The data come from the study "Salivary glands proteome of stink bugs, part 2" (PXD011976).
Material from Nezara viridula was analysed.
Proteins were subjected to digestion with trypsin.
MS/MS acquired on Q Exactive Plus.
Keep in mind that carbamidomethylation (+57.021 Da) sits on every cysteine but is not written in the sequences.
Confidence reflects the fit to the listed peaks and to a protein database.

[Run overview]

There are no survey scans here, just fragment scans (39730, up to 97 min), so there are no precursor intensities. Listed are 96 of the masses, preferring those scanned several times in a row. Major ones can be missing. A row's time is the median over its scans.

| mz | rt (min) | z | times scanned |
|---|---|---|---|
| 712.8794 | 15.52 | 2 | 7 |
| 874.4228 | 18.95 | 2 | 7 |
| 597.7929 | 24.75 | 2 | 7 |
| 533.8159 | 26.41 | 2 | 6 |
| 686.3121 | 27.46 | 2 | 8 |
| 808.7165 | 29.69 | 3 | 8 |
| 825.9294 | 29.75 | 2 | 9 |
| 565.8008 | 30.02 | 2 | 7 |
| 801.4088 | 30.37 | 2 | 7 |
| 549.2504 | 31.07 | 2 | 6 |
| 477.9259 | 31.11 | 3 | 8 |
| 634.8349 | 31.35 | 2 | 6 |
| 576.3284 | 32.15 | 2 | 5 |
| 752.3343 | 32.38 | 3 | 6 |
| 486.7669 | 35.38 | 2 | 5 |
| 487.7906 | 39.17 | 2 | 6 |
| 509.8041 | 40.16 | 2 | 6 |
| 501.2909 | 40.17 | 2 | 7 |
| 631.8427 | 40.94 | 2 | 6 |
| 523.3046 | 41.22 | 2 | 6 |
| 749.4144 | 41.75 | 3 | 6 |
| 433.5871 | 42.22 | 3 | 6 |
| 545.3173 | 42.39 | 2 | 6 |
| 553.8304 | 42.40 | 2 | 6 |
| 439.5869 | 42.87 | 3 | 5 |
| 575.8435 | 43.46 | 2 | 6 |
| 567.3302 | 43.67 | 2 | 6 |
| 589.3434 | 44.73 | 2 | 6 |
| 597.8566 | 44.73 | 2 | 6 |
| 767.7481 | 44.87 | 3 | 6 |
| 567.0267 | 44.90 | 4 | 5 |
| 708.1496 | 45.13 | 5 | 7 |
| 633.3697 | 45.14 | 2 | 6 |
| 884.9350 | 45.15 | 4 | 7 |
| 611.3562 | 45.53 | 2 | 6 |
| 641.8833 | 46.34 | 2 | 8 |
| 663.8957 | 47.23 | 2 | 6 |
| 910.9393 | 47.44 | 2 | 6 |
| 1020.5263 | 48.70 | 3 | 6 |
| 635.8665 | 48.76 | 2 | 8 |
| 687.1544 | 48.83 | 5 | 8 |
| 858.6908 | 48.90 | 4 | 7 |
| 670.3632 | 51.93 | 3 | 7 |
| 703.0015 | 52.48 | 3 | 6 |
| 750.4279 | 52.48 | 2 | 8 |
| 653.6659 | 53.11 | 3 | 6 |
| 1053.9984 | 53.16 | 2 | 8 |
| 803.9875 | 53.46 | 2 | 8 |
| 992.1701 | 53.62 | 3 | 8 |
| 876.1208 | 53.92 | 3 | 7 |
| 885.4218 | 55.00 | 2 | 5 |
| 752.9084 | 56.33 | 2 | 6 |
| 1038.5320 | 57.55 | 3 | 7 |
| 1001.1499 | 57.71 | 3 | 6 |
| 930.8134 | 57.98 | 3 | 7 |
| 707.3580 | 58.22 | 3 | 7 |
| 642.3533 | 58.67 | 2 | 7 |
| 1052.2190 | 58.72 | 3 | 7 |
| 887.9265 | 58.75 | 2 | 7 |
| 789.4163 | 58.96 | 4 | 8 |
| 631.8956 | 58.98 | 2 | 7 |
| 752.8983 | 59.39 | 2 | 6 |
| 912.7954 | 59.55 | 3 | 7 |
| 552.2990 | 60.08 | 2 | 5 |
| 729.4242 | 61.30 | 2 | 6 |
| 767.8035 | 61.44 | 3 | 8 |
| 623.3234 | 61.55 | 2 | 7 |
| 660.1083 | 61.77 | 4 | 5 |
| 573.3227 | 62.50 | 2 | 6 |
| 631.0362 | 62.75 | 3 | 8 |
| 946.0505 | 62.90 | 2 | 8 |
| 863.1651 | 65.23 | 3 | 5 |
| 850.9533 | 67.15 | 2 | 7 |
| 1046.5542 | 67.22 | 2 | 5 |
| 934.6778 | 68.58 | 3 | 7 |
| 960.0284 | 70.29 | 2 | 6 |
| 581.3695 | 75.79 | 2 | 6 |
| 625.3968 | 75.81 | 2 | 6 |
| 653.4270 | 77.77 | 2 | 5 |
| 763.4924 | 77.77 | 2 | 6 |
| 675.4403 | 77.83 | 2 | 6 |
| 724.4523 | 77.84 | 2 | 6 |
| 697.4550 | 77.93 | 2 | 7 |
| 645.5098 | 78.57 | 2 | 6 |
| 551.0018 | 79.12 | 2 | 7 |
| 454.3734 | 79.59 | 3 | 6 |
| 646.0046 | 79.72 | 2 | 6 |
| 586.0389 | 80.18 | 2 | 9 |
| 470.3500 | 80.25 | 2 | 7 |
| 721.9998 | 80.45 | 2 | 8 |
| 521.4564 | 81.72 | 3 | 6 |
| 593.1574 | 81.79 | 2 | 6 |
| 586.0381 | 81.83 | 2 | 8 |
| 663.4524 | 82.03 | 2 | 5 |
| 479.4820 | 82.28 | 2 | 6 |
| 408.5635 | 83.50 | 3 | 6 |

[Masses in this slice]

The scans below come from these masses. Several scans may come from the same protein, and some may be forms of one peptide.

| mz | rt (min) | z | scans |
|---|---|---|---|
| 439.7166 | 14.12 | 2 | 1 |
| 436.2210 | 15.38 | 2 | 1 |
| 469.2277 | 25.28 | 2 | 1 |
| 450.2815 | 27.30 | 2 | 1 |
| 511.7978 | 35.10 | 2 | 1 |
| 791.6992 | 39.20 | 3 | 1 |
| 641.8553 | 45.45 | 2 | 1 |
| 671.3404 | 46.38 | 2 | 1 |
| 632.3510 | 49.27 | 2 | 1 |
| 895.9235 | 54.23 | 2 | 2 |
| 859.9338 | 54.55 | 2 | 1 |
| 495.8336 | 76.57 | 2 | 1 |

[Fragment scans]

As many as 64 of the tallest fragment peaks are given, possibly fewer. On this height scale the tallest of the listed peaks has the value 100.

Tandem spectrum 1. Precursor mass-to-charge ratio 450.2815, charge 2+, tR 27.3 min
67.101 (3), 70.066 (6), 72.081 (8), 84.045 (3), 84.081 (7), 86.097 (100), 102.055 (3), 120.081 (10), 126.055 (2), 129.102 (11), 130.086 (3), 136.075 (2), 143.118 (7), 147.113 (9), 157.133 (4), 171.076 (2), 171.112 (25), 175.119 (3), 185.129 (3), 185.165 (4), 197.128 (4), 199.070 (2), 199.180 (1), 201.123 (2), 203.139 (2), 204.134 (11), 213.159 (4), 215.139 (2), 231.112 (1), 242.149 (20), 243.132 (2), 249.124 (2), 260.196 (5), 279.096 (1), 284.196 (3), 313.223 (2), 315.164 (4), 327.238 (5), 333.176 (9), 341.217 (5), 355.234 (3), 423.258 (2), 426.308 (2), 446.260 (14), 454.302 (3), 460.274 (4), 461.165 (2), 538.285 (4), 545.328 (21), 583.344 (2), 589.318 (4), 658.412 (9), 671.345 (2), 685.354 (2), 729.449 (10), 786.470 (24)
Suggested sequence: LGALVIEGK [99%]
From: PurE domain-containing protein (NEZAVI_LOCUS10865, A0A9P0HHB8)
Marked peaks: [(86.10, "immonium L/I"), (171.11, "b2"), (786.47, "y8"), (545.33, "y5"), (242.15, "b3"), (446.26, "y4"), (129.10, "y1-H2O"), (204.13, "y2"), (729.45, "y7"), (658.41, "y6"), (147.11, "y1"), (333.18, "y3"), (72.08, "immonium V"), (143.12, "a2"), (84.08, "immonium K-NH3"), (341.22, "internal GALV"), (327.24, "a4"), (315.16, "y3-H2O"), (185.17, "internal LV-CO"), (157.13, "internal AL-CO"), (213.16, "internal LV"), (84.05, "immonium E-H2O"), (185.13, "internal AL"), (355.23, "b4"), (102.06, "immonium E"), (454.30, "b5"), (130.09, "y1-NH3"), (284.20, "internal ALV"), (215.14, "internal IE-CO"), (243.13, "internal IE"), (426.31, "a5")]

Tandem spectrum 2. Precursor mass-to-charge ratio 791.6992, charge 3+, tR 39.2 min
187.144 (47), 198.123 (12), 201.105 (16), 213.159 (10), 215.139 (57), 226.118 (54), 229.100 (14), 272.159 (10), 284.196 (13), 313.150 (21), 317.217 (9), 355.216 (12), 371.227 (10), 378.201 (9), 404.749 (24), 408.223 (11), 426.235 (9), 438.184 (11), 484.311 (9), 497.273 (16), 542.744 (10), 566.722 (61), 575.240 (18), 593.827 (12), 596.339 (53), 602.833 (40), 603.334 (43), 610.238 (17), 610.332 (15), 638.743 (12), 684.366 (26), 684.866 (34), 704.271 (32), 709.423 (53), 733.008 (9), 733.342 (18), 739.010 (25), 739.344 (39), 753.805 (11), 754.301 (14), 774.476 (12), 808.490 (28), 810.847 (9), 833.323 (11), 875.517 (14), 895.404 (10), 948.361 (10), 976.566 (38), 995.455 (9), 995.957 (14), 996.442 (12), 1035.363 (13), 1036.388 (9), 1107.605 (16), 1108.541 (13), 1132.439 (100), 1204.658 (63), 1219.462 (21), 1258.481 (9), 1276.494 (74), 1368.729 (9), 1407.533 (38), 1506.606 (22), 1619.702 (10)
Suggested sequence: SAPQSLAVIVMGSPSDEEHCMK [99%]
From: PurE domain-containing protein (NEZAVI_LOCUS10865, A0A9P0HHB8)
Marked peaks: [(1132.44, "y9"), (1276.49, "y11"), (566.72, "y9 2+"), (596.34, "internal PQSLAV"), (739.34, "y20 3+ 13C"), (1407.53, "y12"), (704.27, "y12 2+"), (739.01, "y20 3+"), (1506.61, "y13"), (1219.46, "y10"), (313.15, "internal PQS"), (575.24, "y4"), (610.24, "y10 2+"), (497.27, "internal PQSLA"), (995.96, "y18 2+ 13C"), (754.30, "y13 2+ 13C"), (284.20, "internal LAV"), (638.74, "y11 2+"), (833.32, "y6"), (753.81, "y13 2+"), (438.18, "y3"), (371.23, "internal SLAV"), (272.16, "internal SLA"), (1619.70, "y14"), (948.36, "y7"), (895.40, "y16 2+"), (426.24, "internal PQSL"), (995.46, "y18 2+"), (1258.48, "y11-H2O")]

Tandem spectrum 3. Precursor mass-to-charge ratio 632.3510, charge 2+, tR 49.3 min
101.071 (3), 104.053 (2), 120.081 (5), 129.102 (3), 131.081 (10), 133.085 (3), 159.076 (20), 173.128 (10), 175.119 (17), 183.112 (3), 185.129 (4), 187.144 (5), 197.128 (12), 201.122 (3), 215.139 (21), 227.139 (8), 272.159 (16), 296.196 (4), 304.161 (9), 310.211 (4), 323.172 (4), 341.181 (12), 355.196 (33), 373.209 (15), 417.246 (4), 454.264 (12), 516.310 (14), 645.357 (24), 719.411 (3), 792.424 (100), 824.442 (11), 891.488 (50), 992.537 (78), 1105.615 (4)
Suggested sequence: SAITVFEVLER [99%]
From: PurE domain-containing protein (NEZAVI_LOCUS10865, A0A9P0HHB8)
Marked peaks: [(792.42, "y6"), (992.54, "y8"), (891.49, "y7"), (355.20, "b4-H2O"), (645.36, "y5"), (215.14, "internal IT"), (159.08, "b2"), (175.12, "y1"), (272.16, "b3"), (373.21, "b4"), (516.31, "y4"), (197.13, "internal IT-H2O"), (454.26, "b5-H2O"), (131.08, "a2"), (173.13, "internal TV-CO"), (304.16, "y2"), (120.08, "immonium F"), (187.14, "internal IT-CO"), (1105.62, "y9"), (417.25, "y3"), (185.13, "internal AI"), (201.12, "internal TV"), (183.11, "internal TV-H2O")]

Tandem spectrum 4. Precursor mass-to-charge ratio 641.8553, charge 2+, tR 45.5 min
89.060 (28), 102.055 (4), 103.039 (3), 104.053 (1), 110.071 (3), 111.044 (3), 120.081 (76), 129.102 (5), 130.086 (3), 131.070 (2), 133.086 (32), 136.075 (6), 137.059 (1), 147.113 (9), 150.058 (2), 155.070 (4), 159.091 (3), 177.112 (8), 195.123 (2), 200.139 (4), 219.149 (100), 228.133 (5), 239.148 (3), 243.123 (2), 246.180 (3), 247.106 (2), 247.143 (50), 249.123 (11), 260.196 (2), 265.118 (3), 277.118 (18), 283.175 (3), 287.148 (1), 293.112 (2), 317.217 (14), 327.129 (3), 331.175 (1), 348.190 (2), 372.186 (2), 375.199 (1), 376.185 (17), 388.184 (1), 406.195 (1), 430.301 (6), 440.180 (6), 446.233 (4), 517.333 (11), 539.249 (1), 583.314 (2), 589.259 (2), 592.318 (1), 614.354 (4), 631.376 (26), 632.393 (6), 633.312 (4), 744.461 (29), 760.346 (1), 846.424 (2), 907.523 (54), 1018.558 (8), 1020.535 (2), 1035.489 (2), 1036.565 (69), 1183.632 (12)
Suggested sequence: VFEYLNSLGLK [99%]
From: PurE domain-containing protein (NEZAVI_LOCUS10865, A0A9P0HHB8)
Marked peaks: [(219.15, "a2"), (120.08, "immonium F"), (1036.57, "y9"), (907.52, "y8"), (247.14, "b2"), (744.46, "y7"), (631.38, "y6"), (277.12, "internal FE"), (376.19, "b3"), (317.22, "y3"), (1183.63, "y10"), (517.33, "y5"), (249.12, "internal FE-CO"), (147.11, "y1"), (1018.56, "y9-H2O"), (136.08, "immonium Y"), (430.30, "y4"), (440.18, "internal FEY"), (129.10, "y1-H2O"), (228.13, "internal LN"), (102.06, "immonium E"), (200.14, "internal LN-CO"), (614.35, "y6-NH3"), (130.09, "y1-NH3"), (265.12, "internal EY-CO"), (293.11, "internal EY"), (260.20, "y2"), (348.19, "a3"), (583.31, "y10-H2O 2+"), (372.19, "internal NSLG"), (539.25, "b4"), (388.18, "internal EYL-H2O"), (406.20, "internal EYL"), (592.32, "y10 2+")]

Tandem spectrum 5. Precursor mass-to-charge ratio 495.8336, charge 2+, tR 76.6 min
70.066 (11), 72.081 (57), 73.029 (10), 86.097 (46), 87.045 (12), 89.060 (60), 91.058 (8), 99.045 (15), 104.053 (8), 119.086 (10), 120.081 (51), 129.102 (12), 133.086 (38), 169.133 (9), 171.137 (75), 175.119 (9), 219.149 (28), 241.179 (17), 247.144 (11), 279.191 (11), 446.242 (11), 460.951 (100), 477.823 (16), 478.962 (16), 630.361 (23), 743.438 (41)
Suggested sequence: not identified

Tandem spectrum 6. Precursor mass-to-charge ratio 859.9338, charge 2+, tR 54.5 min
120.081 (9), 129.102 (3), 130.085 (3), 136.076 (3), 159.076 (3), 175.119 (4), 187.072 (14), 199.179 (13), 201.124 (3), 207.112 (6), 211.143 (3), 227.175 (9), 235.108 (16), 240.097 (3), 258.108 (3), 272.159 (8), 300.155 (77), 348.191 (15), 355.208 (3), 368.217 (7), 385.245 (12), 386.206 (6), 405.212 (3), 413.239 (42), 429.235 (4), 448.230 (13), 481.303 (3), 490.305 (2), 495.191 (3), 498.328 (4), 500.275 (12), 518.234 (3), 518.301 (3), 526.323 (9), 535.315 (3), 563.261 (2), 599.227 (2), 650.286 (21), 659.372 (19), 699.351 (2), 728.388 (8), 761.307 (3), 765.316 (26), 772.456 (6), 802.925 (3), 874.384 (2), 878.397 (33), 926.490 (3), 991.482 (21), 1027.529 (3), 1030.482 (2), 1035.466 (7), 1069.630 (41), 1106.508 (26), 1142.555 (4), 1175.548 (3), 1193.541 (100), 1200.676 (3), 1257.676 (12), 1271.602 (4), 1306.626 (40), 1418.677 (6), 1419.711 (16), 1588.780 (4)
Suggested sequence: GEILISDIIDSDSWR [99%]
From: PurE domain-containing protein (NEZAVI_LOCUS10865, A0A9P0HHB8)
Marked peaks: [(1193.54, "y10"), (300.16, "b3"), (413.24, "b4"), (1306.63, "y11"), (878.40, "y7"), (765.32, "y6"), (1106.51, "y9"), (991.48, "y8"), (650.29, "y5"), (1419.71, "y12"), (187.07, "b2"), (199.18, "internal IL-CO"), (448.23, "y3"), (385.25, "a4"), (526.32, "b5"), (227.18, "internal IL"), (272.16, "a3"), (728.39, "b7"), (498.33, "a5"), (429.24, "internal LISD"), (175.12, "y1"), (201.12, "internal IS"), (159.08, "a2"), (563.26, "y4")]

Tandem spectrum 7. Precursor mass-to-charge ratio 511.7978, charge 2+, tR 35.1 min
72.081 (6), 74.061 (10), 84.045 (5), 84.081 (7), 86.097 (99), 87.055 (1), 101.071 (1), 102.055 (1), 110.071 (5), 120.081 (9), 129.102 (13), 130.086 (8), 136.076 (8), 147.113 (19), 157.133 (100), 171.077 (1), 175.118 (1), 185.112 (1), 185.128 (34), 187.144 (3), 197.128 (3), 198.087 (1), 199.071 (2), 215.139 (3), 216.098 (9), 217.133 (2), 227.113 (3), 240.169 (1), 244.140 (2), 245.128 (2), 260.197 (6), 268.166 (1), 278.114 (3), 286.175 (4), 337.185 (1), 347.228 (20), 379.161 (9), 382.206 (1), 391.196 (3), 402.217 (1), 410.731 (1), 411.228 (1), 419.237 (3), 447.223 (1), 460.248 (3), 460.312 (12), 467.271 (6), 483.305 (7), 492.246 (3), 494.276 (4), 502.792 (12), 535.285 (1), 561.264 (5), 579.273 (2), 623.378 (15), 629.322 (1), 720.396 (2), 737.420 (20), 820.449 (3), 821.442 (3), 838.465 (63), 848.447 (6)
Suggested sequence: ALTNYLSLK [99%]
From: PurE domain-containing protein (NEZAVI_LOCUS10865, A0A9P0HHB8)
Marked peaks: [(157.13, "a2"), (86.10, "immonium L/I"), (838.47, "y7"), (185.13, "b2"), (347.23, "y3"), (737.42, "y6"), (147.11, "y1"), (623.38, "y5"), (129.10, "y1-H2O"), (502.79, "prec-H2O 2+"), (460.31, "y4"), (74.06, "immonium T"), (379.16, "internal TNY"), (216.10, "internal TN"), (130.09, "y1-NH3"), (136.08, "immonium Y"), (84.08, "immonium K-NH3"), (467.27, "y8-H2O 2+"), (260.20, "y2"), (286.18, "b3"), (215.14, "internal LT"), (278.11, "internal NY"), (821.44, "y7-NH3"), (492.25, "internal LTNY"), (197.13, "internal LT-H2O"), (391.20, "internal NYL"), (187.14, "internal LT-CO"), (820.45, "y7-H2O"), (720.40, "y6-NH3"), (268.17, "b3-H2O"), (411.23, "y7-NH3 2+"), (410.73, "y7-H2O 2+"), (87.06, "immonium N"), (198.09, "internal TN-H2O"), (382.21, "b4-H2O")]

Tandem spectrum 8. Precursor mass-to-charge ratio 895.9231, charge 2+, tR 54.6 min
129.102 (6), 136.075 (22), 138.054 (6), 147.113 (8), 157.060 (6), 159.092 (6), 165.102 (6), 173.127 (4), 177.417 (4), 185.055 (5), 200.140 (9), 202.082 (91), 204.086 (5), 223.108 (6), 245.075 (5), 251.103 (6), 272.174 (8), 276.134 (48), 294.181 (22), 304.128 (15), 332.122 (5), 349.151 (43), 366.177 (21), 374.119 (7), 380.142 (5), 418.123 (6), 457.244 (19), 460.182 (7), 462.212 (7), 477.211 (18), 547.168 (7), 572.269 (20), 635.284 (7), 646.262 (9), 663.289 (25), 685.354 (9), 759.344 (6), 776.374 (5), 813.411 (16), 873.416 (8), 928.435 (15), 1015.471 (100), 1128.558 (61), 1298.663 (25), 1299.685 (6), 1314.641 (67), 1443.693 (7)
Suggested sequence: SNFQWISDQLDYFK [99%]
From: PurE domain-containing protein (NEZAVI_LOCUS10865, A0A9P0HHB8)
Marked peaks: [(1015.47, "y8"), (202.08, "b2"), (1314.64, "y10"), (1128.56, "y9"), (276.13, "internal FQ"), (349.15, "b3"), (663.29, "b5"), (294.18, "y2"), (136.08, "immonium Y"), (572.27, "y4"), (457.24, "y3"), (477.21, "b4"), (813.41, "y6"), (928.44, "y7"), (646.26, "b5-NH3"), (685.35, "y5"), (147.11, "y1"), (460.18, "b4-NH3"), (462.21, "internal FQW"), (129.10, "y1-H2O"), (759.34, "b6-NH3"), (159.09, "immonium W"), (185.06, "b2-NH3"), (776.37, "b6"), (332.12, "b3-NH3")]

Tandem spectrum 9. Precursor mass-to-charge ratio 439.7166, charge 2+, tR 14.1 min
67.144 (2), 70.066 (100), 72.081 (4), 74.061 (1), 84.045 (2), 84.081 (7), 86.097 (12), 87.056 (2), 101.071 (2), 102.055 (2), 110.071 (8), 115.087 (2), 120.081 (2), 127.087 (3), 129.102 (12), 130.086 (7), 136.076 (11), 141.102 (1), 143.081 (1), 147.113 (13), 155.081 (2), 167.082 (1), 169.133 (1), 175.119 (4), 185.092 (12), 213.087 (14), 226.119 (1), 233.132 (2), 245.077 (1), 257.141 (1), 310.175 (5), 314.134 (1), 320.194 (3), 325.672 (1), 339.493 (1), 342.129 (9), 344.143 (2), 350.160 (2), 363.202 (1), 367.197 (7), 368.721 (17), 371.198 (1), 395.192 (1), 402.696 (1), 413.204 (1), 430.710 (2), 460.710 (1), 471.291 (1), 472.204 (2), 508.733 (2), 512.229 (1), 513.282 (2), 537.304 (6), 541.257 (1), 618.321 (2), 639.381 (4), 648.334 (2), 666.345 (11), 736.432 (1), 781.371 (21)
Suggested sequence: PDEVAGYK [99%]
From: PurE domain-containing protein (NEZAVI_LOCUS10865, A0A9P0HHB8)
Marked peaks: [(70.07, "immonium P"), (781.37, "y7"), (213.09, "b2"), (147.11, "y1"), (129.10, "y1-H2O"), (185.09, "a2"), (136.08, "immonium Y"), (666.35, "y6"), (342.13, "b3"), (130.09, "y1-NH3"), (84.08, "immonium K-NH3"), (367.20, "y3"), (537.30, "y5"), (310.18, "y2"), (72.08, "immonium V"), (430.71, "prec-H2O 2+"), (84.05, "immonium E-H2O"), (344.14, "internal DEV"), (648.33, "y6-H2O"), (102.06, "immonium E"), (245.08, "internal DE"), (314.13, "a3"), (512.23, "b5")]

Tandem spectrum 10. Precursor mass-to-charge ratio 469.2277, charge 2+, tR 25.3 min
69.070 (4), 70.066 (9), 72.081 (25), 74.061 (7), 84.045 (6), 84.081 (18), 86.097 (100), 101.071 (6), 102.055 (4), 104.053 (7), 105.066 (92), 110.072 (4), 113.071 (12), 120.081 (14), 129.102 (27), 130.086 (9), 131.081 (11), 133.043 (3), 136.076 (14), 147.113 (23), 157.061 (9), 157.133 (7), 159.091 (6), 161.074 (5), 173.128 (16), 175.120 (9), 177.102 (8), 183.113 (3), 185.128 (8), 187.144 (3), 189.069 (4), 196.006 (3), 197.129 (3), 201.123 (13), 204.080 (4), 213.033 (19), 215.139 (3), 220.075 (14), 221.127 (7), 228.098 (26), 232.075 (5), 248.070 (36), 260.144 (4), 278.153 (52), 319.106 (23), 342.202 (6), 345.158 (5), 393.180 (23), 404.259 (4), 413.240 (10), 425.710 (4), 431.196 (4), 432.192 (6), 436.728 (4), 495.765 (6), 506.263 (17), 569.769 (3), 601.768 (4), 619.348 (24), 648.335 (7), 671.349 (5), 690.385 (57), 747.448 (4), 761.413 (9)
Suggested sequence: SCALIDMK [99%]
From: PurE domain-containing protein (NEZAVI_LOCUS10865, A0A9P0HHB8)
Marked peaks: [(86.10, "immonium L/I"), (690.39, "y6"), (278.15, "y2"), (248.07, "b2"), (129.10, "y1-H2O"), (619.35, "y5"), (147.11, "y1"), (393.18, "y3"), (319.11, "b3"), (84.08, "immonium K-NH3"), (506.26, "y4"), (220.08, "a2"), (413.24, "internal ALID"), (130.09, "y1-NH3"), (185.13, "internal AL"), (104.05, "immonium M"), (157.13, "internal AL-CO"), (342.20, "internal LID"), (432.19, "b4"), (232.08, "internal CA"), (345.16, "internal CAL"), (425.71, "y7 2+"), (204.08, "internal CA-CO"), (260.14, "y2-H2O"), (133.04, "immonium C(cam)")]

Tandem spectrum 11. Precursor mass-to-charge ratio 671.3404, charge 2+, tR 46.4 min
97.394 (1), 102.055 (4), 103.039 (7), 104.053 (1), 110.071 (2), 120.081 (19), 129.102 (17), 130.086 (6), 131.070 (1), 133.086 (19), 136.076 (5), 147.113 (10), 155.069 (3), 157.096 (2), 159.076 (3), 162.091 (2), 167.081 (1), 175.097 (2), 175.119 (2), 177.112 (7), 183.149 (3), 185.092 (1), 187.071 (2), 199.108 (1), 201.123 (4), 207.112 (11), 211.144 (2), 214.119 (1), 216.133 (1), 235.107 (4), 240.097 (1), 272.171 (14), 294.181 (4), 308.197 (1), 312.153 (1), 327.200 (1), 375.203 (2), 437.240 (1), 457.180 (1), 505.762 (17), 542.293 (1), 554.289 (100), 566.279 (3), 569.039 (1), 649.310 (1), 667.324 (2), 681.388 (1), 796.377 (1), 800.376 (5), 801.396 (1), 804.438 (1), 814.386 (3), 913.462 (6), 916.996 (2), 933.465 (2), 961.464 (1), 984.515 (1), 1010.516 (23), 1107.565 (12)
Suggested sequence: FSPPLEETFFK [99%]
From: PurE domain-containing protein (NEZAVI_LOCUS10865, A0A9P0HHB8)
Marked peaks: [(554.29, "y9 2+"), (1010.52, "y8"), (120.08, "immonium F"), (505.76, "y8 2+"), (129.10, "y1-H2O"), (1107.57, "y9"), (207.11, "a2"), (147.11, "y1"), (913.46, "y7"), (130.09, "y1-NH3"), (800.38, "b7"), (294.18, "y2"), (102.06, "immonium E"), (235.11, "b2"), (183.15, "internal PL-CO"), (566.28, "internal PPLEE"), (667.32, "internal PPLEET"), (211.14, "internal PL"), (157.10, "internal SP-CO"), (185.09, "internal SP"), (308.20, "internal PPL"), (542.29, "b5"), (437.24, "internal PPLE"), (167.08, "internal SP-H2O")]

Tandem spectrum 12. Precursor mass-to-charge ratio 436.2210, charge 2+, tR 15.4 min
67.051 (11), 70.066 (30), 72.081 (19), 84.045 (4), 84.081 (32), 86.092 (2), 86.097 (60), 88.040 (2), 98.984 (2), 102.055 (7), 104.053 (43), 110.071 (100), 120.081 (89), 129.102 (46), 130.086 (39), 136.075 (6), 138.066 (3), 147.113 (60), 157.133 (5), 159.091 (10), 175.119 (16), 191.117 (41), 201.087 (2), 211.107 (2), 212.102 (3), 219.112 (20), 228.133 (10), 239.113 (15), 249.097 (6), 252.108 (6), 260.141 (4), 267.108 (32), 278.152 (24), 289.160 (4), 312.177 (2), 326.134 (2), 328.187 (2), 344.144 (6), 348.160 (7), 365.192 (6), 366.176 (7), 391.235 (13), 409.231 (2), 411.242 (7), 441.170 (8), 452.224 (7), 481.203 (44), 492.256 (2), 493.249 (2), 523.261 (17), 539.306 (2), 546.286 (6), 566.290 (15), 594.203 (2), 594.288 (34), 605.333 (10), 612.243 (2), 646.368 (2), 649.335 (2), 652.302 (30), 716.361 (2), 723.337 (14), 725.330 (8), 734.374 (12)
Suggested sequence: HEVDIMK [99%]
From: PurE domain-containing protein (NEZAVI_LOCUS10865, A0A9P0HHB8)
Marked peaks: [(110.07, "immonium H"), (147.11, "y1"), (86.10, "immonium L/I"), (129.10, "y1-H2O"), (481.20, "b4"), (104.05, "immonium M"), (130.09, "y1-NH3"), (594.29, "b5"), (267.11, "b2"), (84.08, "immonium K-NH3"), (278.15, "y2"), (72.08, "immonium V"), (566.29, "a5"), (239.11, "a2"), (391.24, "y3"), (734.37, "y6"), (605.33, "y5"), (725.33, "b6"), (366.18, "b3"), (102.06, "immonium E"), (249.10, "b2-H2O"), (344.14, "internal EVD"), (84.05, "immonium E-H2O"), (260.14, "y2-H2O"), (326.13, "internal EVD-H2O"), (88.04, "immonium D"), (328.19, "internal VDI"), (716.36, "y6-H2O")]
Further peaks fit a co-eluting peptide: FAEAYNR (2+), giving y1 175.12, b2 219.11, y2 289.16, y3 452.22, y4 523.26, y5 652.30, y6 723.34

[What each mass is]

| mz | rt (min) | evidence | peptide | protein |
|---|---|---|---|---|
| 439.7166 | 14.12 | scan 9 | PDEVAGYK | PurE domain-containing protein (A0A9P0HHB8) |
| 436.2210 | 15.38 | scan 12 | HEVDIMK | PurE domain-containing protein (A0A9P0HHB8) |
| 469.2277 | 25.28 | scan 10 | SCALIDMK | PurE domain-containing protein (A0A9P0HHB8) |
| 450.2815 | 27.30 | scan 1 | LGALVIEGK | PurE domain-containing protein (A0A9P0HHB8) |
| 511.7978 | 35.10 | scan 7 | ALTNYLSLK | PurE domain-containing protein (A0A9P0HHB8) |
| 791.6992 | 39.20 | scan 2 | SAPQSLAVIVMGSPSDEEHCMK | PurE domain-containing protein (A0A9P0HHB8) |
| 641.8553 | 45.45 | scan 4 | VFEYLNSLGLK | PurE domain-containing protein (A0A9P0HHB8) |
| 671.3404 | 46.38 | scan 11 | FSPPLEETFFK | PurE domain-containing protein (A0A9P0HHB8) |
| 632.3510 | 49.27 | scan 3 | SAITVFEVLER | PurE domain-containing protein (A0A9P0HHB8) |
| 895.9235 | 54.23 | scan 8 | SNFQWISDQLDYFK | PurE domain-containing protein (A0A9P0HHB8) |
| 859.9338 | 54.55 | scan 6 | GEILISDIIDSDSWR | PurE domain-containing protein (A0A9P0HHB8) |
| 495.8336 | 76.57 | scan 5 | unlabelled | - |

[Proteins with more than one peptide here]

- Scans 1, 2, 3, 4, 6, 7, 8, 9, 10, 11 and 12: 11 peptides of PurE domain-containing protein (NEZAVI_LOCUS10865, A0A9P0HHB8). These scans cover residues 2-18, 64-74, 121-131, 160-166, 168-178, 184-191, 200-214, 246-281 and 403-411 of its 420 residues.